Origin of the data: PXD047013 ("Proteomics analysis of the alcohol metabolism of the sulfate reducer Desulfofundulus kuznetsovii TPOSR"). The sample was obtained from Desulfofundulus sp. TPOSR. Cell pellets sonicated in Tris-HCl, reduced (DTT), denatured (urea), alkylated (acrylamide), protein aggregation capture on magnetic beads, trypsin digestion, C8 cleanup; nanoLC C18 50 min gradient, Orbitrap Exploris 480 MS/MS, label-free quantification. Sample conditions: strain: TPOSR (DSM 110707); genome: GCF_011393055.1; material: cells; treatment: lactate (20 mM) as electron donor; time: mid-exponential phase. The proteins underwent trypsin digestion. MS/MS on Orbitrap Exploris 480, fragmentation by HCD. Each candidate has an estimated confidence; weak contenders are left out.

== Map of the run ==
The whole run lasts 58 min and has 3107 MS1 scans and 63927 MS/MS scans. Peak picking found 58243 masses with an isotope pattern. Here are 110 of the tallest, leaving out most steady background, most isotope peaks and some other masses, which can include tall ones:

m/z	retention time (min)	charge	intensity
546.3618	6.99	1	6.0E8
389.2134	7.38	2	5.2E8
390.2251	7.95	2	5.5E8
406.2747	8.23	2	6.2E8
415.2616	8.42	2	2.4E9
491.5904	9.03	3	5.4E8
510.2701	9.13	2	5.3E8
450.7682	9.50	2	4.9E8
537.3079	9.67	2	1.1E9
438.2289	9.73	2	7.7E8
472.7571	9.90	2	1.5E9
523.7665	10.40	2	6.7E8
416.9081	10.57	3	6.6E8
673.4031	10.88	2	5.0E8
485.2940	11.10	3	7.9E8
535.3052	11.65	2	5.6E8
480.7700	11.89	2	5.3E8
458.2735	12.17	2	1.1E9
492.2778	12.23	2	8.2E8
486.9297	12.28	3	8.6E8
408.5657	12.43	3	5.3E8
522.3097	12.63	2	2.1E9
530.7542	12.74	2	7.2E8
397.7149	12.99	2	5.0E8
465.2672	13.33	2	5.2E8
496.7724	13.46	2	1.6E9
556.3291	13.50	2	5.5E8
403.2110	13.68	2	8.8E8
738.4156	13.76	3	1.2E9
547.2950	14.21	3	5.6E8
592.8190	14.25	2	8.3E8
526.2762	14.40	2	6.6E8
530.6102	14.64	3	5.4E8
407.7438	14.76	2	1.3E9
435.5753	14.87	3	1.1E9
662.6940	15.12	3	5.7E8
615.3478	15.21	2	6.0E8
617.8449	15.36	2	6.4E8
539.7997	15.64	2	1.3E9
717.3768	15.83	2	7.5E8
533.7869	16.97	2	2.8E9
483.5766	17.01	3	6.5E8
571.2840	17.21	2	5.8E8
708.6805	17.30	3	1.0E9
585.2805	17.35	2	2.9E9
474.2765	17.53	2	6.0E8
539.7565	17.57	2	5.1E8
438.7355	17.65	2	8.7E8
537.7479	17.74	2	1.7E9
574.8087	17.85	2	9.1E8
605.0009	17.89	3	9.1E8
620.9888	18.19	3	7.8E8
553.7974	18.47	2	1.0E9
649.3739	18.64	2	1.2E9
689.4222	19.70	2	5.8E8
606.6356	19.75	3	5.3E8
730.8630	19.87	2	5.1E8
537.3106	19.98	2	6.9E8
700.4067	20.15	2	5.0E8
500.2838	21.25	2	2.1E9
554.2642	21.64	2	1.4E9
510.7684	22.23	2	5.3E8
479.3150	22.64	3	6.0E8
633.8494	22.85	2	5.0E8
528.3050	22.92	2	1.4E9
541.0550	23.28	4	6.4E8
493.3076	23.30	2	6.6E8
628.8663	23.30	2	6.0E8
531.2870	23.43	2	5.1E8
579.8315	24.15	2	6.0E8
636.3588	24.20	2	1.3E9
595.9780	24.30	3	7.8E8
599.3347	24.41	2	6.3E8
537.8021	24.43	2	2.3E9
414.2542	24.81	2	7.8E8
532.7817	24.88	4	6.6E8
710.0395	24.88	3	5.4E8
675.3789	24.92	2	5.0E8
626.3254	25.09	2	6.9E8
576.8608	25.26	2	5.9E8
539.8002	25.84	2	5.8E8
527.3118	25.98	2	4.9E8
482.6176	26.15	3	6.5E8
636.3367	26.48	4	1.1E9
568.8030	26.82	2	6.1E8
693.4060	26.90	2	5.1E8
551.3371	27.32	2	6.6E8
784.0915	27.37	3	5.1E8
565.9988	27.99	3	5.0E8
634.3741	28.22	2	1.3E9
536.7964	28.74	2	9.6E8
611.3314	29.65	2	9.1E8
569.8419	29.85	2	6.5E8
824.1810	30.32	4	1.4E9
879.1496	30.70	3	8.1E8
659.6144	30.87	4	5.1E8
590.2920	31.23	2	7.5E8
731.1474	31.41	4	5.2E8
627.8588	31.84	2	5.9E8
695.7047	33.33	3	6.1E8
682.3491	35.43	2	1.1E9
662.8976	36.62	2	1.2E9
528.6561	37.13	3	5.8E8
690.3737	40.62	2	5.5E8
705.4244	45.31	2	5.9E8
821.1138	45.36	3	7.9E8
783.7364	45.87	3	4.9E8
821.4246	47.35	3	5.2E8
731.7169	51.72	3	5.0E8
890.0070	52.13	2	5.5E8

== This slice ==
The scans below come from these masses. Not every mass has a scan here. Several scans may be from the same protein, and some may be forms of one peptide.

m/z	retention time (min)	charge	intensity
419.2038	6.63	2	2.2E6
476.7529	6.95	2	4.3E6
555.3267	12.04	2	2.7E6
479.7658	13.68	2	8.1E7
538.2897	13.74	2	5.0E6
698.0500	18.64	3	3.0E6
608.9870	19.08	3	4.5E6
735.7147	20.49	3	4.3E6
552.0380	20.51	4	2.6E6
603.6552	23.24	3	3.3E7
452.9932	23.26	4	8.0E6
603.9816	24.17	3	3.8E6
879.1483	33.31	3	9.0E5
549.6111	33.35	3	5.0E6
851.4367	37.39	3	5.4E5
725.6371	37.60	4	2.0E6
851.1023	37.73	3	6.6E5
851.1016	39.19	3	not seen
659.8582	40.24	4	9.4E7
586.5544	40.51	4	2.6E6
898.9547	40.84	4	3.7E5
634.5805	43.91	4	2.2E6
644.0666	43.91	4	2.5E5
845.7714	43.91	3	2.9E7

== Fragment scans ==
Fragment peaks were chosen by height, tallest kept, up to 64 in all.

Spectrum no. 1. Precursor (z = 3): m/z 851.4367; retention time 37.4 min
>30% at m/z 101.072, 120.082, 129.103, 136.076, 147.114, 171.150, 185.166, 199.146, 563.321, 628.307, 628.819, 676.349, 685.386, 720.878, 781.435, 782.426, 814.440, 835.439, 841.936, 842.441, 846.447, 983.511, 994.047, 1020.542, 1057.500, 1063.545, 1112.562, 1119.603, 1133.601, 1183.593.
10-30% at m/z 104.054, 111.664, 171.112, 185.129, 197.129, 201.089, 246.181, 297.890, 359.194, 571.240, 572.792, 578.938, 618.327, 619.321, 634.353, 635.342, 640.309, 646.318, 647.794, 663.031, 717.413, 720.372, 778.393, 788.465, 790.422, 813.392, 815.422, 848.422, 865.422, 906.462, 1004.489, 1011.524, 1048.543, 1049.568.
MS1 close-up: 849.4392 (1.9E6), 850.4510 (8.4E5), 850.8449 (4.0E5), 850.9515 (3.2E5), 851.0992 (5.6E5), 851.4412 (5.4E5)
Matched peaks: 147.114 y(1) +K, 246.181 y(2) +V, 563.321 y(5) +M(+15.99)AV, 634.353 y(6) +A, 781.435 y(7) +F, 983.511 y(9) +MA, 1112.562 y(10) +E, 1183.593 y(11) +A, 199.146 b(2) +VV, 685.386 b(6), 782.426 b(7) +P, 628.307 b(11) 2+, 720.372 b(13) 2+ +LA, 129.103 y(1)-H2O, 788.465 y(8)-CH4SO, 835.439 y(8)-NH3, 1048.543 y(10)-CH4SO, 676.349 b(12)-NH3 2+, 171.150 a(2), 359.194 int(TEK), 101.072 imm. Q, 104.054 imm. M, 120.082 imm. F, 720.878 b(13) 2+ isotope
Top candidate: VVTEKQPSEEQLAEMAFAM(+15.99)AVVK at M+1
Match confidence: confident, 99%
From: Bifunctional purine biosynthesis protein PurH (purH, A0A1M6IV41, Desulfofundulus thermosubterraneus)

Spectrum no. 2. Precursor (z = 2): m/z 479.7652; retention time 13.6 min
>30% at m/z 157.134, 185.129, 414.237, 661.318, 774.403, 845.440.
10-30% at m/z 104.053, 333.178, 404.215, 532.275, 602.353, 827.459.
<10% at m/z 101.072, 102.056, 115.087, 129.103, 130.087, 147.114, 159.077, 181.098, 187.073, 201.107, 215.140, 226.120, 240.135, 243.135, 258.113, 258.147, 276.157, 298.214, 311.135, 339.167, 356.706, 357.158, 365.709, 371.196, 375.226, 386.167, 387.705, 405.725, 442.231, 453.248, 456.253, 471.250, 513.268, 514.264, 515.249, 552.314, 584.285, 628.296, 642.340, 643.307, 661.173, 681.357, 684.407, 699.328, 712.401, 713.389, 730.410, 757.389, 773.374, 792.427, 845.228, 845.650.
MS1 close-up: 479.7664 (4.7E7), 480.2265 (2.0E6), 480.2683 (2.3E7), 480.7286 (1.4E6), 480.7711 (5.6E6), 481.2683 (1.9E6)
Matched peaks: 147.114 y(1) +K, 276.157 y(2) +E, 333.178 y(3) +G, 404.215 y(4) +A, 532.275 y(5) +Q, 661.318 y(6) +E, 774.403 y(7) +L, 387.705 y(7) 2+, 845.440 y(8) +A, 185.129 b(2) +IA, 298.214 b(3) +L, 129.103 y(1)-H2O, 130.087 y(1)-NH3, 258.147 y(2)-H2O, 514.264 y(5)-H2O, 515.249 y(5)-NH3, 643.307 y(6)-H2O, 157.134 a(2), 471.250 parent-NH3 2+, 159.077 int(GE-CO), 187.073 int(GE), 215.140 int(LE-CO), 243.135 int(LE), 371.196 int(LEQ), 386.167 int(EQAG), 442.231 int(ALEQ), 101.072 imm. Q, 102.056 imm. E
Top candidate: IALEQAGEK
Match confidence: confident, 99%
From: Bifunctional purine biosynthesis protein PurH (purH, A0A1M6IV41, Desulfofundulus thermosubterraneus)
Likely co-fragmented peptide: MPQGGIVEK, charge 2, m/z 479.76; its peaks: 357.158 b(3), 375.226 y(3), 584.285 b(6), 602.353 y(6), 730.410 y(7)

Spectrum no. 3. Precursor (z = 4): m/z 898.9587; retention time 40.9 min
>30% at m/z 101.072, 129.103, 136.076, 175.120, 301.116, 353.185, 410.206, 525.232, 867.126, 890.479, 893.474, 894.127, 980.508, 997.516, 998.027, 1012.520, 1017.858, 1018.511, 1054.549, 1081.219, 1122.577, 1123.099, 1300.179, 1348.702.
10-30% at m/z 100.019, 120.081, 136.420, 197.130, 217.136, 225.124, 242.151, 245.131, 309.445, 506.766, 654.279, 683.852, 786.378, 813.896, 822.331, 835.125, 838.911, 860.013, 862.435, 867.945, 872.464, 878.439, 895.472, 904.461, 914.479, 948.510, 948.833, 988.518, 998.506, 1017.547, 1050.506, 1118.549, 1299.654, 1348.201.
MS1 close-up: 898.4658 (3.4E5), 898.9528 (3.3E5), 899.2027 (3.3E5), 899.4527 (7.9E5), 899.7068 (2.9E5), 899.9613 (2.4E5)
Matched peaks: 175.120 y(1) +R, 683.852 y(11) 2+, 904.461 y(15) 2+, 997.516 y(17) 2+ +SV, 1122.577 y(19) 2+ +HI, 1299.654 y(22) 2+ +PAW, 1348.201 y(23) 2+ +P, 980.508 y(25) 3+ +PF, 225.124 b(2) +(-17.03)-QI, 353.185 b(3) +Q, 410.206 b(4) +G, 525.232 b(5) +D, 654.279 b(6) +E, 1348.702 y(11)-H2O, 895.472 y(15)-H2O 2+, 988.518 y(17)-H2O 2+, 197.130 a(2), 301.116 int(QGD), 101.072 imm. Q, 120.081 imm. F, 136.076 imm. Y
Top candidate: (-17.03)-QIQGDEPFPPAWHISVELAQPLRYGENPHQR
Match confidence: probable, 90%
From: Bifunctional purine biosynthesis protein PurH (purH, A0A1M6IV41, Desulfofundulus thermosubterraneus)

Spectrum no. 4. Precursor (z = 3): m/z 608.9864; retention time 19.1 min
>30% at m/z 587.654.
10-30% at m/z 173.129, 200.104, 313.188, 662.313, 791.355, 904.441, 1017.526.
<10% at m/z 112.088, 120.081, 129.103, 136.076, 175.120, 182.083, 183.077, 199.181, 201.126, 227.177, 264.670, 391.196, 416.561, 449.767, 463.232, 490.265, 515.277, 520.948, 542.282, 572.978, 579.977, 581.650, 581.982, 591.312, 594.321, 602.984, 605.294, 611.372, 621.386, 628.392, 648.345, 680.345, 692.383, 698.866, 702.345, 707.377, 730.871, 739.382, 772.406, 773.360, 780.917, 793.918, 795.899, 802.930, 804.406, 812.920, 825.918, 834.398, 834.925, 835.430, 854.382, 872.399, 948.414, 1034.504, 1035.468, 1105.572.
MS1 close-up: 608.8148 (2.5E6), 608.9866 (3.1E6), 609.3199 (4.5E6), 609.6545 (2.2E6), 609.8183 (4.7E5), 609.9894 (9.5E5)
Matched peaks: 175.120 y(1) +R, 692.383 y(5), 739.382 y(12) 2+, 812.920 y(13) 2+ +F, 542.282 y(13) 3+, 579.977 y(14) 3+ +L, 201.126 b(2) +SL, 1034.504 b(9), 825.918 b(14) 2+, 264.670 y(4)-NH3 2+, 628.392 y(5)-CH4SO, 680.345 y(11)-NH3 2+, 730.871 y(12)-NH3 2+, 780.917 y(13)-CH4SO 2+, 804.406 y(13)-NH3 2+, 173.129 a(2), 587.654 parent-CH4SO 3+, 602.984 parent-H2O 3+, 112.088 imm. R-NH3, 120.081 imm. F
Top candidate: SLFTERENGVM(+15.99)TLRR
Match confidence: probable, 90%
From: Orotate phosphoribosyltransferase (pyrE, A0A1M6BSU9, Desulfofundulus thermosubterraneus)
Likely co-fragmented peptide: AQLIEGDVTDR, charge 2, m/z 608.81; its peaks: 200.104 b(2), 313.188 b(3), 391.196 y(3), 490.265 y(4), 605.294 y(5), 662.313 y(6), 791.355 y(7), 904.441 y(8), 1017.526 y(9)

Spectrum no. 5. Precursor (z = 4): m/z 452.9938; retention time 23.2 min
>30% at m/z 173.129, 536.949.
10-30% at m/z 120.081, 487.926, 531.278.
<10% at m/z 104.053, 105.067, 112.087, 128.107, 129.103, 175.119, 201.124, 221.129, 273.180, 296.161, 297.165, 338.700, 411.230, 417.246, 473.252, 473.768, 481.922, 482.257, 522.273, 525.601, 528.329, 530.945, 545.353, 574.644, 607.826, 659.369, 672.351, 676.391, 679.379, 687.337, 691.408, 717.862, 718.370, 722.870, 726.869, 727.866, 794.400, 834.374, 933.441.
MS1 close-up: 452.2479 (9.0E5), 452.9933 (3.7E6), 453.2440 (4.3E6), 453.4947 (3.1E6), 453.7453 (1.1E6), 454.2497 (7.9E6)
Against scan 4, this peptide measures about 15.99 Da lighter. Shared peaks include scan 4's b(2) and y(1). Shifted by that mass, divided by the ion's charge: that scan's y(5) to 676.391, y(13) 3+ to 536.949, y(14) 3+ to 574.644.
Matched peaks: 175.119 y(1) +R, 545.353 y(4) +TLR, 273.180 y(4) 2+, 676.391 y(5) +M, 338.700 y(5) 2+, 473.768 y(8) 2+ +NGV, 411.230 y(10) 3+ +RE, 487.926 y(12) 3+ +TE, 536.949 y(13) 3+ +F, 574.644 y(14) 3+ +L, 201.124 b(2) +SL, 528.329 y(4)-NH3, 659.369 y(5)-NH3, 607.826 y(10)-NH3 2+, 672.351 y(11)-NH3 2+, 722.870 y(12)-NH3 2+, 173.129 a(2), 104.053 imm. M, 112.087 imm. R-NH3, 120.081 imm. F
Top candidate: SLFTERENGVMTLRR
Match confidence: confident, 99%
From: Orotate phosphoribosyltransferase (pyrE, A0A1M6BSU9, Desulfofundulus thermosubterraneus)

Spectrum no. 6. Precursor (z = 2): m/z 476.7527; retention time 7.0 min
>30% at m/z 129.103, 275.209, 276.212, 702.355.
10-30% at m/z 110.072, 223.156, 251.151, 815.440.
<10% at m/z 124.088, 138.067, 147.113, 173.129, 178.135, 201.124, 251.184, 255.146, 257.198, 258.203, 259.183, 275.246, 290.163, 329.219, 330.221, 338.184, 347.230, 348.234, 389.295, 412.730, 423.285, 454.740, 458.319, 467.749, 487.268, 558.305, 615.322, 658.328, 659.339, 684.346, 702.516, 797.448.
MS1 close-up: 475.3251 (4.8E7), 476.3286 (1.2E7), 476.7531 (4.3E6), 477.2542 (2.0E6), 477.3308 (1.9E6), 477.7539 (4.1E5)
Matched peaks: 487.268 y(5), 558.305 y(6) +A, 615.322 y(7) +G, 702.355 y(8) +S, 815.440 y(9) +L, 251.151 b(2) +HL, 338.184 b(3) +S, 255.146 y(2)-NH3, 684.346 y(8)-H2O, 223.156 a(2), 467.749 parent-H2O 2+, 110.072 imm. H
Top candidate: HLSGAGGTPR
Match confidence: confident, 99%
From: Orotate phosphoribosyltransferase (pyrE, A0A1M6BSU9, Desulfofundulus thermosubterraneus)

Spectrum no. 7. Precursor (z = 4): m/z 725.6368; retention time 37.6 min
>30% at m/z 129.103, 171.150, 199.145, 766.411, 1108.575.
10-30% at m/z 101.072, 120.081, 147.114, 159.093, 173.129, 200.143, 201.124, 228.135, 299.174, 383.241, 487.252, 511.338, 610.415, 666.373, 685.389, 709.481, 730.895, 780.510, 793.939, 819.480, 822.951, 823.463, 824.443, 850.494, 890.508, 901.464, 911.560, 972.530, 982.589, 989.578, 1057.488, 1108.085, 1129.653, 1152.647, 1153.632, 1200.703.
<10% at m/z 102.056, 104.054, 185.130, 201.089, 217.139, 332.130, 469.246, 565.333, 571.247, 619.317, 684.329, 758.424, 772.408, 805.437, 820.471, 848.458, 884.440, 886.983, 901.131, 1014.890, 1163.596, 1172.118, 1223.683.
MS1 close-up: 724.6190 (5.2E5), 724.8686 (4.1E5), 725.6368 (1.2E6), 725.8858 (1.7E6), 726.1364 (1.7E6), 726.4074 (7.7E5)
Matched peaks: 147.114 y(1) +K, 383.241 y(3) +HV, 511.338 y(4) +K, 610.415 y(5) +V, 709.481 y(6) +V, 780.510 y(7) +A, 911.560 y(8) +M, 982.589 y(9) +A, 1129.653 y(10) +F, 565.333 y(10) 2+, 1200.703 y(11) +A, 666.373 y(12) 2+ +M, 730.895 y(13) 2+ +E, 766.411 y(14) 2+ +A, 822.951 y(15) 2+ +L, 886.983 y(16) 2+ +Q, 1108.085 y(20) 2+, 1172.118 y(21) 2+ +Q, 824.443 y(22) 3+ +K, 901.131 y(24) 3+ +TE, 199.145 b(2) +VV, 685.389 b(6), 129.103 y(1)-H2O, 1163.596 y(21)-NH3 2+, 619.317 b(11)-H2O 2+, 171.150 a(2), 173.129 int(VT-CO), 185.130 int(LA), 201.089 int(AE), 201.124 int(VT), 332.130 int(AEM), 487.252 int(TEKQ), 101.072 imm. Q, 102.056 imm. E, 104.054 imm. M, 120.081 imm. F, 901.464 y(24) 3+ isotope
Top candidate: VVTEKQPSEEQLAEMAFAMAVVKHVK
Match confidence: confident, 99%
From: Bifunctional purine biosynthesis protein PurH (purH, A0A1M6IV41, Desulfofundulus thermosubterraneus)

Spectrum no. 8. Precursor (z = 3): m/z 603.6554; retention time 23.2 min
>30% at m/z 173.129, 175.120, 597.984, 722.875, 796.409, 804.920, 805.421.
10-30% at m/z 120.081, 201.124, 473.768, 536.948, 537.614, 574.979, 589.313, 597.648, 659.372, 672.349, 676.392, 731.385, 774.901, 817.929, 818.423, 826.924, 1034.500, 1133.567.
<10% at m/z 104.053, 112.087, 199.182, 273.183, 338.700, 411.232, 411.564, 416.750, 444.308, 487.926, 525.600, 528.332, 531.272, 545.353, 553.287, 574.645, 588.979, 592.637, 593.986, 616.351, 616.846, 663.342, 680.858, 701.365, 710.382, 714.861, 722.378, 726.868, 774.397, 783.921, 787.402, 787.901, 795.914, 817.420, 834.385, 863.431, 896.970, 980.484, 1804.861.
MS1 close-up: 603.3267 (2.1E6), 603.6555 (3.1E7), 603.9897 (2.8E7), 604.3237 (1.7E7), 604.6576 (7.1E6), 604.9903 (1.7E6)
The same neutral mass as scan 5, at another charge and at about the same time. Recurring here: that scan's y(4), y(4) 2+, y(5), y(5) 2+, y(8) 2+, y(12) 3+, y(13) 3+ and y(14) 3+.
Matched peaks: 175.120 y(1) +R, 444.308 y(3) +LR, 545.353 y(4) +T, 273.183 y(4) 2+, 676.392 y(5) +M, 338.700 y(5) 2+, 416.750 y(7) 2+ +GV, 473.768 y(8) 2+ +N, 680.858 y(11) 2+ +ERE, 731.385 y(12) 2+ +T, 487.926 y(12) 3+, 804.920 y(13) 2+ +F, 536.948 y(13) 3+, 574.645 y(14) 3+ +L, 201.124 b(2) +SL, 863.431 b(7), 1034.500 b(9) +NG, 1133.567 b(10) +V, 817.929 b(14) 2+, 528.332 y(4)-NH3, 659.372 y(5)-NH3, 672.349 y(11)-NH3 2+, 722.378 y(12)-H2O 2+, 722.875 y(12)-NH3 2+, 795.914 y(13)-H2O 2+, 796.409 y(13)-NH3 2+, 173.129 a(2), 597.648 parent-H2O 3+, 597.984 parent-NH3 3+, 104.053 imm. M, 112.087 imm. R-NH3, 120.081 imm. F, 574.979 y(14) 3+ isotope, 805.421 y(13) 2+ isotope
Top candidate: SLFTERENGVMTLRR
Match confidence: confident, 99%
From: Orotate phosphoribosyltransferase (pyrE, A0A1M6BSU9, Desulfofundulus thermosubterraneus)

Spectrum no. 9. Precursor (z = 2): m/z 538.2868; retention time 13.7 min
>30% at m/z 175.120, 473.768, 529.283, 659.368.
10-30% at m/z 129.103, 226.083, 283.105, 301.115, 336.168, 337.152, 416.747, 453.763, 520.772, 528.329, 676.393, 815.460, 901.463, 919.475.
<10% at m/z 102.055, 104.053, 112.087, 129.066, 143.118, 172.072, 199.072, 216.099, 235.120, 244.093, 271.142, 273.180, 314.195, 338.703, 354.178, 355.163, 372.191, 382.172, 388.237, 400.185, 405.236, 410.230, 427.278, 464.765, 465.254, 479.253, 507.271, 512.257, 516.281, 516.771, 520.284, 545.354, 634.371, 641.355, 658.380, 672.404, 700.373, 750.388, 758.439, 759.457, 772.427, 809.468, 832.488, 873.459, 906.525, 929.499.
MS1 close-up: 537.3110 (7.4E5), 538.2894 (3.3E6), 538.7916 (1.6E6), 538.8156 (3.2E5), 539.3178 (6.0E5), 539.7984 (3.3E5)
Compared with scan 8, this peptide measures about 733.39 Da lighter. Shared peaks include scan 8's y(1), y(4), y(4) 2+, y(5), y(5) 2+, y(7) 2+ and y(8) 2+. Shifted by that mass: scan 8's b(9) to 301.115 (b(3) here), b(10) to 400.185 (b(4) here).
Matched peaks: 175.120 y(1) +R, 545.354 y(4) +TLR, 273.180 y(4) 2+, 676.393 y(5) +M, 338.703 y(5) 2+, 388.237 y(6) 2+ +V, 832.488 y(7) +G, 416.747 y(7) 2+, 473.768 y(8) 2+ +N, 244.093 b(2) +EN, 301.115 b(3) +G, 400.185 b(4) +V, 901.463 b(8), 314.195 y(2)-NH3, 427.278 y(3)-NH3, 528.329 y(4)-NH3, 658.380 y(5)-H2O, 659.368 y(5)-NH3, 758.439 y(6)-NH3, 815.460 y(7)-NH3, 929.499 y(8)-NH3, 464.765 y(8)-H2O 2+, 465.254 y(8)-NH3 2+, 226.083 b(2)-H2O, 283.105 b(3)-H2O, 382.172 b(4)-H2O, 102.055 a(1), 216.099 a(2), 372.191 a(4), 873.459 a(8), 529.283 parent-H2O 2+, 172.072 int(NG), 271.142 int(NGV), 104.053 imm. M, 112.087 imm. R-NH3
Top candidate: ENGVMTLRR
Match confidence: probable, 85%
From: Orotate phosphoribosyltransferase (pyrE, A0A1M6BSU9, Desulfofundulus thermosubterraneus)

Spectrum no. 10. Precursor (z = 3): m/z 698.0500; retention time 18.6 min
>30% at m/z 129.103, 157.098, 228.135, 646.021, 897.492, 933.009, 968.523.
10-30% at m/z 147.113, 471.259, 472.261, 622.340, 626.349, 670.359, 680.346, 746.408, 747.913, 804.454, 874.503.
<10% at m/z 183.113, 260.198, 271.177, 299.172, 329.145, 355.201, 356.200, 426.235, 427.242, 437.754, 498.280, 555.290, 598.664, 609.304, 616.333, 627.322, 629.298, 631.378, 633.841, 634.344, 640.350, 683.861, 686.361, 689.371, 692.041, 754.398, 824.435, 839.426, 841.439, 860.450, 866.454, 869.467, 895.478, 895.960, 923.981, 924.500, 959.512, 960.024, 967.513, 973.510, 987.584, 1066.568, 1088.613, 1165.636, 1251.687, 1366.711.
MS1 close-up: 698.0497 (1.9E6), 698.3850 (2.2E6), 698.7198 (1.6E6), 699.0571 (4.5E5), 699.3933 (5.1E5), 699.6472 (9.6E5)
Matched peaks: 147.113 y(1) +K, 260.198 y(2) +L, 631.378 y(5) +ENK, 746.408 y(6) +D, 874.503 y(7) +K, 437.754 y(7) 2+, 987.584 y(8) +I, 1088.613 y(9) +T, 1251.687 y(10) +Y, 626.349 y(10) 2+, 1366.711 y(11) +D, 683.861 y(11) 2+, 747.913 y(12) 2+ +K, 804.454 y(13) 2+ +I, 897.492 y(15) 2+ +GE, 933.009 y(16) 2+ +A, 622.340 y(16) 3+, 968.523 y(17) 2+ +A, 646.021 y(17) 3+, 157.098 b(2) +GV, 228.135 b(3) +A, 299.172 b(4) +A, 841.439 b(9), 973.510 b(18) 2+, 860.450 y(14)-NH3 2+, 923.981 y(16)-H2O 2+, 924.500 y(16)-NH3 2+, 959.512 y(17)-H2O 2+, 960.024 y(17)-NH3 2+, 355.201 b(8)-NH3 2+, 129.103 a(2), 271.177 a(4), 692.041 parent-H2O 3+, 329.145 int(AAGE)
Top candidate: GVAAGEIKDYTIKDENKLK
Match confidence: confident, 99%
From: anaerobic carbon-monoxide dehydrogenase (SAMN02745219_00173, A0A1M6AJZ4, Desulfofundulus thermosubterraneus)

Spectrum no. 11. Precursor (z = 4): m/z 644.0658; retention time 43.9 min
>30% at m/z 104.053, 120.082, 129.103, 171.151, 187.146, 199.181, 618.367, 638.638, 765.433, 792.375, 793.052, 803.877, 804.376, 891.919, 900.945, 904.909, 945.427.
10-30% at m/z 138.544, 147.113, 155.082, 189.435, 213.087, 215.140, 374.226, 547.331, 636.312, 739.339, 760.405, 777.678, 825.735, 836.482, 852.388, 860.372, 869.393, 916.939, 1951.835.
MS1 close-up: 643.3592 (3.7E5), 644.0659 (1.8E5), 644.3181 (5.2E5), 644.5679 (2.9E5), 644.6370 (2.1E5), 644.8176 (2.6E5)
Matched peaks: 147.113 y(1) +K, 547.331 y(5), 618.367 y(6) +A, 765.433 y(7) +F, 836.482 y(8) +A, 792.375 y(21) 3+, 739.339 b(13) 2+, 803.877 b(14) 2+ +E, 869.393 b(15) 2+ +M, 904.909 b(16) 2+ +A, 129.103 y(1)-H2O, 171.151 a(2), 104.053 imm. M, 120.082 imm. F, 804.376 b(14) 2+ isotope
Top candidate: VVTEKQPSEEQLAEMAFAMAVVK, carrying a calcium ion in place of two protons (+37.947 Da) at an undetermined site
Match confidence: possible, 40%
From: Bifunctional purine biosynthesis protein PurH (purH, A0A1M6IV41, Desulfofundulus thermosubterraneus), if the peptide is right

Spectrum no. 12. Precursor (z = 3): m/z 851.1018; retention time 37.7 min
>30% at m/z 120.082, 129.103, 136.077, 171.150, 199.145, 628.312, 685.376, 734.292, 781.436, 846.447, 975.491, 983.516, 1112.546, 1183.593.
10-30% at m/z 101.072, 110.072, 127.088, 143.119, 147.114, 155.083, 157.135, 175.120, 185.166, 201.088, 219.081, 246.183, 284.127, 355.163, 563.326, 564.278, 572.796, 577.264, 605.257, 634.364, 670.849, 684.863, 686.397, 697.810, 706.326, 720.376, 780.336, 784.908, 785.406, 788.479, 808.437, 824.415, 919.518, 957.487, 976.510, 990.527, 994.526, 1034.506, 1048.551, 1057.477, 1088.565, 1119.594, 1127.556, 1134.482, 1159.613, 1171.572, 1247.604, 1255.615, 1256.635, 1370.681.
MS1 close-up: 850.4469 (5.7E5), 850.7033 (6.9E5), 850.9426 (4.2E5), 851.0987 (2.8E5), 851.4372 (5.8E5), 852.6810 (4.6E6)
Against scan 7, this peptide measures about 348.23 Da lighter. The peaks in common include scan 7's b(2), b(6) and y(1). Shifted by that mass: that scan's y(8) to 563.326 (y(5) here), y(9) to 634.364 (y(6) here), y(10) to 781.436 (y(7) here).
Matched peaks: 147.114 y(1) +K, 246.183 y(2) +V, 563.326 y(5) +M(+15.99)AV, 634.364 y(6) +A, 781.436 y(7) +F, 983.516 y(9) +MA, 1112.546 y(10) +E, 1183.593 y(11) +A, 199.145 b(2) +VV, 685.376 b(6), 1127.556 b(10), 564.278 b(10) 2+, 1255.615 b(11) +Q, 628.312 b(11) 2+, 684.863 b(12) 2+ +L, 720.376 b(13) 2+ +A, 784.908 b(14) 2+ +E, 129.103 y(1)-H2O, 919.518 y(9)-CH4SO, 1048.551 y(10)-CH4SO, 1119.594 y(11)-CH4SO, 171.150 a(2), 101.072 imm. Q, 120.082 imm. F, 785.406 b(14) 2+ isotope
Top candidate: VVTEKQPSEEQLAEMAFAM(+15.99)AVVK
Match confidence: confident, 99%
From: Bifunctional purine biosynthesis protein PurH (purH, A0A1M6IV41, Desulfofundulus thermosubterraneus)

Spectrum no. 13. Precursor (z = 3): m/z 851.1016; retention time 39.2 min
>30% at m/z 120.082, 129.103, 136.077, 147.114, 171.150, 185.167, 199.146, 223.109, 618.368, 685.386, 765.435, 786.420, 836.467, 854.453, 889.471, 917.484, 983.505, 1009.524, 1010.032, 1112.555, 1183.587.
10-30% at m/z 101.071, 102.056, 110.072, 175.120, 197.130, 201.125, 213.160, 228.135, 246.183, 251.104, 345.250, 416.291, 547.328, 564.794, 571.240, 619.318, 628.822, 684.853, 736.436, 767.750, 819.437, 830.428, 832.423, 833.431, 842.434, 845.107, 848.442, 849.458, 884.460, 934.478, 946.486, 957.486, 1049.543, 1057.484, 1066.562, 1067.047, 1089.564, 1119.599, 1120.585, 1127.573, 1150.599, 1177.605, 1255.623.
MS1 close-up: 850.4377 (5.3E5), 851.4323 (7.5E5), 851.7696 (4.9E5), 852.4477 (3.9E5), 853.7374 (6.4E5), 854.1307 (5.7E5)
Same precursor as scan 12. A modification may sit on another residue here, which would move the fragments between the two sites. Shared peaks include that scan's b(10), b(11), b(12) 2+, y(1), y(2), y(9), y(10) and y(11).
Matched peaks: 147.114 y(1) +K, 246.183 y(2) +V, 345.250 y(3) +V, 416.291 y(4) +A, 547.328 y(5) +M, 618.368 y(6) +A, 765.435 y(7) +F, 836.467 y(8) +A, 983.505 y(9) +M(+15.99), 1112.555 y(10) +E, 1183.587 y(11) +A, 199.146 b(2) +VV, 685.386 b(6), 1127.573 b(10), 1255.623 b(11) +Q, 684.853 b(12) 2+ +L, 129.103 y(1)-H2O, 819.437 y(8)-NH3, 1119.599 y(11)-CH4SO, 619.318 b(11)-H2O 2+, 171.150 a(2), 845.107 parent-H2O 3+, 571.240 int(PSEEQ), 101.071 imm. Q, 102.056 imm. E, 120.082 imm. F
Top candidate: VVTEKQPSEEQLAEM(+15.99)AFAMAVVK
Match confidence: confident, 99%
From: Bifunctional purine biosynthesis protein PurH (purH, A0A1M6IV41, Desulfofundulus thermosubterraneus)

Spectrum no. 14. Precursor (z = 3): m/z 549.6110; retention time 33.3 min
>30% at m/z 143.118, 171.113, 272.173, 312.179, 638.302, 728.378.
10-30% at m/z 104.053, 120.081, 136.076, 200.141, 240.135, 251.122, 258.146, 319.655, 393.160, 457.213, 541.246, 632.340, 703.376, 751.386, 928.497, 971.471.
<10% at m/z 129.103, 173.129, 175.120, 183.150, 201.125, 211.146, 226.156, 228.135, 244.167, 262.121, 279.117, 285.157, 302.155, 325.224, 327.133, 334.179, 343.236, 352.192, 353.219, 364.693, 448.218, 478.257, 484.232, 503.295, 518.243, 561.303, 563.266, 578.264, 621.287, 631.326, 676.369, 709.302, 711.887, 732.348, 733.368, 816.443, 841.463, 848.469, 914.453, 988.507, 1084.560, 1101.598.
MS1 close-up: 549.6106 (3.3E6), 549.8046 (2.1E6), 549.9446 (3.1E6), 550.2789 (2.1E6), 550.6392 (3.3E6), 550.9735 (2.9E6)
Matched peaks: 175.120 y(1) +R, 312.179 y(2) +H, 484.232 y(4) +GD, 541.246 y(5) +G, 638.302 y(6) +P, 319.655 y(6) 2+, 751.386 y(7) +L, 914.453 y(8) +Y, 971.471 y(9) +G, 1084.560 y(10) +L, 171.113 b(2) +AV, 302.155 b(3) +M, 563.266 b(5) +FN, 733.368 b(7) +LG, 262.121 y(5)-H2O 2+, 143.118 a(2), 183.150 int(LP-CO), 200.141 int(NL-CO), 211.146 int(LP), 228.135 int(NL), 251.122 int(MF-CO), 279.117 int(MF), 285.157 int(NLG), 327.133 int(PGGD), 334.179 int(LGY), 393.160 int(MFN), 448.218 int(NLGY), 104.053 imm. M, 120.081 imm. F, 136.076 imm. Y
Top candidate: AVMFNLGYLPGGDHR
Match confidence: confident, 99%
From: Methyltransferase domain-containing protein (GFC01_07340, A0A6N7IPV1, Desulfofundulus thermobenzoicus)

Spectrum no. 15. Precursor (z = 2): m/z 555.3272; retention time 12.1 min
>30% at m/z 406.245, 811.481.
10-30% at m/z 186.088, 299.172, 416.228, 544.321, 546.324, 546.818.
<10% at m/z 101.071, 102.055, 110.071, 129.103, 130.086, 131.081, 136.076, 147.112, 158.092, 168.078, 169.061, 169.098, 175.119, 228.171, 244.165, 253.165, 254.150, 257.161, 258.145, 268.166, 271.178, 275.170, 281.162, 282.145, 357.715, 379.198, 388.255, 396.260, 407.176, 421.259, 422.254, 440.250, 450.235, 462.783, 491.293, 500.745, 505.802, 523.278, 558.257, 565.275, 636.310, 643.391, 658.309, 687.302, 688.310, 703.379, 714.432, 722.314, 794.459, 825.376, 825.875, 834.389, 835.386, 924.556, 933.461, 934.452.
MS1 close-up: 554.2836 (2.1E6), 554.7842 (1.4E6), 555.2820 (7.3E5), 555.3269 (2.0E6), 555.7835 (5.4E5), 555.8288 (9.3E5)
Matched peaks: 175.119 y(1) +R, 416.228 y(4) +PGS, 544.321 y(5) +K, 643.391 y(6) +V, 714.432 y(7) +A, 357.715 y(7) 2+, 811.481 y(8) +P, 406.245 y(8) 2+, 924.556 y(9) +I, 462.783 y(9) 2+, 491.293 y(10) 2+ +G, 186.088 b(2) +QG, 299.172 b(3) +I, 794.459 y(8)-NH3, 168.078 b(2)-H2O, 169.061 b(2)-NH3, 281.162 b(3)-H2O, 282.145 b(3)-NH3, 379.198 b(4)-NH3, 450.235 b(5)-NH3, 101.071 a(1), 158.092 a(2), 271.178 a(3), 546.324 parent-H2O 2+, 546.818 parent-NH3 2+, 169.098 int(PA), 228.171 int(VK), 268.166 int(GIP), 396.260 int(PAVK)
Top candidate: QGIPAVKPGSR
Match confidence: confident, 99%
From: Orotate phosphoribosyltransferase (pyrE, A0A1M6BSU9, Desulfofundulus thermosubterraneus)

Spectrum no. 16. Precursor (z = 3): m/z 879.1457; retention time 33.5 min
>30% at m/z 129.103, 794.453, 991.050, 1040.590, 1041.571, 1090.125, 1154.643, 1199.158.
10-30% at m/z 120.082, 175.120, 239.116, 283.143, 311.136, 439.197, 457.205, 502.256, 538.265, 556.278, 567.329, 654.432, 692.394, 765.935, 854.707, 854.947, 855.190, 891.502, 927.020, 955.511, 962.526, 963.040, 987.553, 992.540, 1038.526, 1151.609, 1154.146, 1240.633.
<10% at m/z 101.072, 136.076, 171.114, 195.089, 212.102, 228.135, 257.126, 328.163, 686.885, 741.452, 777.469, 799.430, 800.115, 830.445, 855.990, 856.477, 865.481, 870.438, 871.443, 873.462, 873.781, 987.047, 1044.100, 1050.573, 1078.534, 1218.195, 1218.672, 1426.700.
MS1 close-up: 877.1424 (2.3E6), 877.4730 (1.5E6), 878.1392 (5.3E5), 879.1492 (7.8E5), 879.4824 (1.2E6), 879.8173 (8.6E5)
Matched peaks: 175.120 y(1) +R, 654.432 y(6), 692.394 y(13) 2+, 799.430 y(15) 2+ +VD, 855.990 y(16) 2+ +L, 891.502 y(17) 2+ +A, 927.020 y(18) 2+ +A, 962.526 y(19) 2+ +A, 991.050 y(20) 2+ +G, 1040.590 y(21) 2+ +V, 1090.125 y(22) 2+ +V, 1154.146 y(23) 2+ +Q, 1218.195 y(25) 2+ +GA, 457.205 b(5), 556.278 b(6) +V, 311.136 b(4)-H2O, 439.197 b(5)-H2O, 538.265 b(6)-H2O, 873.462 parent-NH3 3+, 171.114 int(LG), 228.135 int(QV), 257.126 int(GAQ), 328.163 int(AGAQ), 101.072 imm. Q, 1154.643 y(23) 2+ isotope
Top candidate: EAGAQVVGAAALVDRSNGTVDLGVPLR
Match confidence: confident, 99%
From: Orotate phosphoribosyltransferase (pyrE, A0A1M6BSU9, Desulfofundulus thermosubterraneus)

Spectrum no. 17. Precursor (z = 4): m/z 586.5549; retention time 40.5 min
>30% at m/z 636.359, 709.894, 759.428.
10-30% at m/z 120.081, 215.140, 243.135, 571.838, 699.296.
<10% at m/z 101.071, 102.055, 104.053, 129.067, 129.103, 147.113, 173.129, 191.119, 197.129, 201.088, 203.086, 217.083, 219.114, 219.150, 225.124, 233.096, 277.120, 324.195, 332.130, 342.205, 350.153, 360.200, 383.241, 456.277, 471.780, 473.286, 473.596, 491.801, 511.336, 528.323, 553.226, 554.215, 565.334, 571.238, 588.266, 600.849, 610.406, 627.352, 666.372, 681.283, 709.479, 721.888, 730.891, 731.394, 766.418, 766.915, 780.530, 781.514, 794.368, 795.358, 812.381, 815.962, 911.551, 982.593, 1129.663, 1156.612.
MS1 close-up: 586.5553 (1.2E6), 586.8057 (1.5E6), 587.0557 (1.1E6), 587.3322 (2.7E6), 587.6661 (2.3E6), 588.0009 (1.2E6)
Against scan 7, the neutral mass is about 556.33 Da lighter. The peaks in common include scan 7's y(6), y(8), y(9), y(10), y(10) 2+, y(12) 2+, y(13) 2+ and y(14) 2+.
Matched peaks: 147.113 y(1) +K, 383.241 y(3) +HV, 511.336 y(4) +K, 610.406 y(5) +V, 709.479 y(6) +V, 911.551 y(8) +MA, 456.277 y(8) 2+, 982.593 y(9) +A, 491.801 y(9) 2+, 1129.663 y(10) +F, 565.334 y(10) 2+, 600.849 y(11) 2+ +A, 666.372 y(12) 2+ +M, 730.891 y(13) 2+ +E, 766.418 y(14) 2+ +A, 571.238 b(5), 699.296 b(6) +Q, 812.381 b(7) +L, 129.103 y(1)-H2O, 721.888 y(13)-H2O 2+, 553.226 b(5)-H2O, 554.215 b(5)-NH3, 681.283 b(6)-H2O, 794.368 b(7)-H2O, 795.358 b(7)-NH3, 101.071 a(1), 332.130 int(AEM), 350.153 int(MAF), 102.055 imm. E, 104.053 imm. M, 120.081 imm. F, 731.394 y(13) 2+ isotope, 766.915 y(14) 2+ isotope
Top candidate: QPSEEQLAEMAFAMAVVKHVK
Match confidence: confident, 99%
From: Bifunctional purine biosynthesis protein PurH (purH, A0A1M6IV41, Desulfofundulus thermosubterraneus)

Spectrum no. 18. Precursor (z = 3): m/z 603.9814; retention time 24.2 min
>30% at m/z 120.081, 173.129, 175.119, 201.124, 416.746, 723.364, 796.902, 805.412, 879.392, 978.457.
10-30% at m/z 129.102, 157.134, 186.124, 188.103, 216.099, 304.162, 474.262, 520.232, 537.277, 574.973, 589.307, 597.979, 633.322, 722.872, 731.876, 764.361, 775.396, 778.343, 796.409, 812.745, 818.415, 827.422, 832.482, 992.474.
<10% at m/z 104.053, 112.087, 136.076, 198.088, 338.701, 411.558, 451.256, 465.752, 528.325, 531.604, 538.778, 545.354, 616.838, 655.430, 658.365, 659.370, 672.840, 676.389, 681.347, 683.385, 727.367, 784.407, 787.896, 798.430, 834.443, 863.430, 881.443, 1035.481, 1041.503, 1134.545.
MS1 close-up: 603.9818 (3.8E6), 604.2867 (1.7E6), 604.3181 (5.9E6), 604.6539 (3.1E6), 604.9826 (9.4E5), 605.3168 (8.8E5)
Compared with scan 5, this peptide measures about 0.98 Da heavier. Recurring here: scan 5's b(2), y(1), y(4), y(5) and y(5) 2+. Moved by the same mass, divided by the ion's charge: scan 5's y(8) 2+ to 474.262, y(13) 3+ to 537.277, y(14) 3+ to 574.973.
Matched peaks: 175.119 y(1) +R, 545.354 y(4) +TLR, 676.389 y(5) +M, 338.701 y(5) 2+, 832.482 y(7) +GV, 416.746 y(7) 2+, 474.262 y(8) 2+ +N(+0.98), 538.778 y(9) 2+ +E, 616.838 y(10) 2+ +R, 681.347 y(11) 2+ +E, 731.876 y(12) 2+ +T, 805.412 y(13) 2+ +F, 537.277 y(13) 3+, 574.973 y(14) 3+ +L, 201.124 b(2) +SL, 863.430 b(7), 978.457 b(8) +N(+0.98), 1035.481 b(9) +G, 1134.545 b(10) +V, 818.415 b(14) 2+, 528.325 y(4)-NH3, 659.370 y(5)-NH3, 465.752 y(8)-NH3 2+, 672.840 y(11)-NH3 2+, 722.872 y(12)-H2O 2+, 723.364 y(12)-NH3 2+, 796.409 y(13)-H2O 2+, 796.902 y(13)-NH3 2+, 173.129 a(2), 597.979 parent-H2O 3+, 104.053 imm. M, 112.087 imm. R-NH3, 120.081 imm. F
Top candidate: SLFTEREN(+0.98)GVMTLRR
Match confidence: confident, 99%
From: Orotate phosphoribosyltransferase (pyrE, A0A1M6BSU9, Desulfofundulus thermosubterraneus)

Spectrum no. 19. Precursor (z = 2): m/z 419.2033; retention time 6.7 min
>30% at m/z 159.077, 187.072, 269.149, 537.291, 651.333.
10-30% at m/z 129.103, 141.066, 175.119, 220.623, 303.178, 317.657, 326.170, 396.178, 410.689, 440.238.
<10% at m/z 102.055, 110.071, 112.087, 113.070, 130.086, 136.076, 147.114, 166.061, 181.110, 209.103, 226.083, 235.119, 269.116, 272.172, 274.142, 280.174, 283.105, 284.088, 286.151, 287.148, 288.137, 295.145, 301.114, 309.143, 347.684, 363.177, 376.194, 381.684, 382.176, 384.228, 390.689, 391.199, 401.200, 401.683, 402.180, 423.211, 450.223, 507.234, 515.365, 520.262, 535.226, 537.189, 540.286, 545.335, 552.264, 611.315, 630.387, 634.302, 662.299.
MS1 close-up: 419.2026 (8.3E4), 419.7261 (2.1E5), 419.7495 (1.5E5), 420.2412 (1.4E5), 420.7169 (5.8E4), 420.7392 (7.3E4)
Matched peaks: 175.119 y(1) +R, 303.178 y(2) +Q, 440.238 y(3) +H, 537.291 y(4) +P, 269.149 y(4) 2+, 651.333 y(5) +N, 326.170 y(5) 2+, 390.689 y(6) 2+ +E, 187.072 b(2) +GE, 301.114 b(3) +N, 535.226 b(5) +PH, 286.151 y(2)-NH3, 423.211 y(3)-NH3, 520.262 y(4)-NH3, 634.302 y(5)-NH3, 317.657 y(5)-NH3 2+, 381.684 y(6)-H2O 2+, 382.176 y(6)-NH3 2+, 283.105 b(3)-H2O, 284.088 b(3)-NH3, 159.077 a(2), 507.234 a(5), 410.689 parent-NH3 2+, 235.119 int(PH), 363.177 int(PHQ), 102.055 imm. E, 110.071 imm. H, 112.087 imm. R-NH3
Top candidate: GENPHQR
Match confidence: confident, 99%
From: Bifunctional purine biosynthesis protein PurH (purH, A0A1M6IV41, Desulfofundulus thermosubterraneus)

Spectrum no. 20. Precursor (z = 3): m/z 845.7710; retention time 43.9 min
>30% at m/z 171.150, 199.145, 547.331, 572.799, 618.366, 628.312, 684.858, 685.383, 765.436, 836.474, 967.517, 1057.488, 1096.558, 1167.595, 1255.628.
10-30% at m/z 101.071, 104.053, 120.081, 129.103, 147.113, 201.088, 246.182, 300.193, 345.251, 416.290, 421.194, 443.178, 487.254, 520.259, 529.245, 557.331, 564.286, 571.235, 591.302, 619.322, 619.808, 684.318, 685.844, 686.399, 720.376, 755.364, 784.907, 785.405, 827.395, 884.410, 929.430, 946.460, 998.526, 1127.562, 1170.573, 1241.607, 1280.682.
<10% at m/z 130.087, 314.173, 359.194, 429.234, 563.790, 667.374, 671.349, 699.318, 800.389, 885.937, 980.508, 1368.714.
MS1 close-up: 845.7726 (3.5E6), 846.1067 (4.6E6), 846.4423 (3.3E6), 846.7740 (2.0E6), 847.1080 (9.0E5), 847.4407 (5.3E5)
Compared with scan 13, the neutral mass is about 15.99 Da lighter. The peaks in common include that scan's y(1), y(2), y(3), y(4), y(5), y(6), y(7) and y(8). Moved by the same mass: that scan's y(9) to 967.517, y(10) to 1096.558, y(11) to 1167.595.
Matched peaks: 147.113 y(1) +K, 246.182 y(2) +V, 345.251 y(3) +V, 416.290 y(4) +A, 547.331 y(5) +M, 618.366 y(6) +A, 765.436 y(7) +F, 836.474 y(8) +A, 967.517 y(9) +M, 1096.558 y(10) +E, 1167.595 y(11) +A, 1280.682 y(12) +L, 199.145 b(2) +VV, 300.193 b(3) +T, 429.234 b(4) +E, 557.331 b(5) +K, 998.526 b(9), 1127.562 b(10) +E, 564.286 b(10) 2+, 1255.628 b(11) +Q, 628.312 b(11) 2+, 1368.714 b(12) +L, 684.858 b(12) 2+, 720.376 b(13) 2+ +A, 885.937 b(16) 2+ +EMA, 129.103 y(1)-H2O, 130.087 y(1)-NH3, 667.374 b(6)-H2O, 980.508 b(9)-H2O, 619.808 b(11)-NH3 2+, 171.150 a(2), 201.088 int(AE), 314.173 int(LAE), 359.194 int(TEK), 421.194 int(MAFA), 443.178 int(PSEE), 487.254 int(TEKQ), 571.235 int(PSEEQ), 101.071 imm. Q, 104.053 imm. M, 120.081 imm. F
Top candidate: VVTEKQPSEEQLAEMAFAMAVVK
Match confidence: confident, 99%
From: Bifunctional purine biosynthesis protein PurH (purH, A0A1M6IV41, Desulfofundulus thermosubterraneus)

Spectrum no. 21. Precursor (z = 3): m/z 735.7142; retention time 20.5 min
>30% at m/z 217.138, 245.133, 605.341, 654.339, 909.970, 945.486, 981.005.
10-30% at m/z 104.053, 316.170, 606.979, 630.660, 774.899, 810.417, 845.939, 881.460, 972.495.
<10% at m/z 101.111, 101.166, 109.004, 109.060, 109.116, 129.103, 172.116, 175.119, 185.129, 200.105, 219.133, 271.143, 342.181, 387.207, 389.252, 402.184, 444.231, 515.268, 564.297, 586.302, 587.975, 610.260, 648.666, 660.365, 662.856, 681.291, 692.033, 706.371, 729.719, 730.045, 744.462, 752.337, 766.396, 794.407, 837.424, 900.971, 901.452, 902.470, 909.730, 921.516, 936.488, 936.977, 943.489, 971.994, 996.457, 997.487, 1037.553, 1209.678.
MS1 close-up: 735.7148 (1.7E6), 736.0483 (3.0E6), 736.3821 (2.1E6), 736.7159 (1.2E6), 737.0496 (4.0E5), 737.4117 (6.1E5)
Matched peaks: 175.119 y(1) +R, 389.252 y(3) +TL, 744.462 y(6) +IIE, 1209.678 y(10), 605.341 y(10) 2+, 662.856 y(11) 2+ +D, 706.371 y(12) 2+ +S, 774.899 y(13) 2+ +H, 810.417 y(14) 2+ +A, 845.939 y(15) 2+ +A, 881.460 y(16) 2+ +A, 909.970 y(17) 2+ +G, 945.486 y(18) 2+ +A, 630.660 y(18) 3+, 981.005 y(19) 2+ +A, 1037.553 y(20) 2+ +I, 692.033 y(20) 3+, 245.133 b(2) +MI, 316.170 b(3) +A, 387.207 b(4) +A, 444.231 b(5) +G, 515.268 b(6) +A, 586.302 b(7) +A, 794.407 b(9) +AH, 996.457 b(11) +SD, 654.339 y(11)-NH3 2+, 766.396 y(13)-NH3 2+, 837.424 y(15)-NH3 2+, 900.971 y(17)-H2O 2+, 901.452 y(17)-NH3 2+, 936.488 y(18)-H2O 2+, 936.977 y(18)-NH3 2+, 971.994 y(19)-H2O 2+, 972.495 y(19)-NH3 2+, 217.138 a(2), 729.719 parent-H2O 3+, 730.045 parent-NH3 3+, 185.129 int(IA), 200.105 int(AAG), 271.143 int(AAGA), 104.053 imm. M
Top candidate: MIAAGAAAHSDHGRDIIETLR
Match confidence: confident, 99%
From: anaerobic carbon-monoxide dehydrogenase (SAMN02745219_00173, A0A1M6AJZ4, Desulfofundulus thermosubterraneus)

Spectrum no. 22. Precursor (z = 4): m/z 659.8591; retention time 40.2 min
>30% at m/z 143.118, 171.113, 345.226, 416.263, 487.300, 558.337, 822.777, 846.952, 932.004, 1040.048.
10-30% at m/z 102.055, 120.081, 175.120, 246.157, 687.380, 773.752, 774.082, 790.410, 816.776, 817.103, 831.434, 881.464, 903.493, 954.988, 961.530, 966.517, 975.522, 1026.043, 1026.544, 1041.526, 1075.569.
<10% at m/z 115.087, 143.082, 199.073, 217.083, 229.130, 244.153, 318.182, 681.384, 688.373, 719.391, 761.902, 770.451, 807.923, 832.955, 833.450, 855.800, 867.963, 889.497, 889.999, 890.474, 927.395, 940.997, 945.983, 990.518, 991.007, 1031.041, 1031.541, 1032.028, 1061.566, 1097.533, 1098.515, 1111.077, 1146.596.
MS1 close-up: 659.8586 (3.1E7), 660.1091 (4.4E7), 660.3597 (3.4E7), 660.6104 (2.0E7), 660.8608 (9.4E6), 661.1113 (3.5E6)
Matched peaks: -
Top candidate: no reliable match

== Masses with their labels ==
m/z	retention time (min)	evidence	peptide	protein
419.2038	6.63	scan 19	GENPHQR	purH
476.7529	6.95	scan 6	HLSGAGGTPR	pyrE
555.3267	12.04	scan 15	QGIPAVKPGSR	pyrE
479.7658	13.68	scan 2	IALEQAGEK	purH
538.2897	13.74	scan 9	ENGVMTLRR	pyrE
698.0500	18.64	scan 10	GVAAGEIKDYTIKDENKLK	anaerobic carbon-monoxide dehydrogenase (A0A1M6AJZ4)
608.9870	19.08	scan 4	SLFTERENGVM(+15.99)TLRR	pyrE
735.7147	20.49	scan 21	MIAAGAAAHSDHGRDIIETLR	anaerobic carbon-monoxide dehydrogenase (A0A1M6AJZ4)
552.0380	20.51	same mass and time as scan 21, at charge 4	MIAAGAAAHSDHGRDIIETLR	anaerobic carbon-monoxide dehydrogenase (A0A1M6AJZ4)
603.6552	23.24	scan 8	SLFTERENGVMTLRR	pyrE
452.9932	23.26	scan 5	SLFTERENGVMTLRR	pyrE
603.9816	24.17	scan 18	SLFTEREN(+0.98)GVMTLRR	pyrE
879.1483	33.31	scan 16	EAGAQVVGAAALVDRSNGTVDLGVPLR	pyrE
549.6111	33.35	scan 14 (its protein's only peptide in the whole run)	AVMFNLGYLPGGDHR	Methyltransferase domain-containing protein (A0A6N7IPV1) (rests on one peptide)
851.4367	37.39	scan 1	VVTEKQPSEEQLAEMAFAM(+15.99)AVVK at M+1	purH
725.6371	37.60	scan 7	VVTEKQPSEEQLAEMAFAMAVVKHVK	purH
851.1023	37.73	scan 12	VVTEKQPSEEQLAEMAFAM(+15.99)AVVK	purH
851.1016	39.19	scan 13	VVTEKQPSEEQLAEM(+15.99)AFAMAVVK	purH
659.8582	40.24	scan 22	unlabelled	-
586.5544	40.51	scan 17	QPSEEQLAEMAFAMAVVKHVK	purH
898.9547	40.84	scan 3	(-17.03)-QIQGDEPFPPAWHISVELAQPLRYGENPHQR	purH
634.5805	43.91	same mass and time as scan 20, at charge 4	VVTEKQPSEEQLAEMAFAMAVVK	purH
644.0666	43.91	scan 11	VVTEKQPSEEQLAEMAFAMAVVK + a calcium ion in place of two protons (+37.947 Da) (site open) (only a guess)	purH, if the peptide is right
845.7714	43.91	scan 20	VVTEKQPSEEQLAEMAFAMAVVK	purH

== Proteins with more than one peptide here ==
- Scans 1, 2, 3, 7, 12, 13, 17, 19 and 20: 6 peptides of Bifunctional purine biosynthesis protein PurH (purH, A0A1M6IV41, Desulfofundulus thermosubterraneus). These scans cover residues 189-219, 387-412 and 440-448 of its 510 residues. Scan 11 may belong here too.
- Scans 4, 5, 6, 8, 9, 15, 16 and 18: 5 peptides of Orotate phosphoribosyltransferase (pyrE, A0A1M6BSU9, Desulfofundulus thermosubterraneus). These scans cover residues 90-104, 136-162 and 182-202 of its 203 residues.
- Scans 10 and 21: 2 peptides of anaerobic carbon-monoxide dehydrogenase (SAMN02745219_00173, A0A1M6AJZ4, Desulfofundulus thermosubterraneus). These scans cover residues 83-122 of its 620 residues.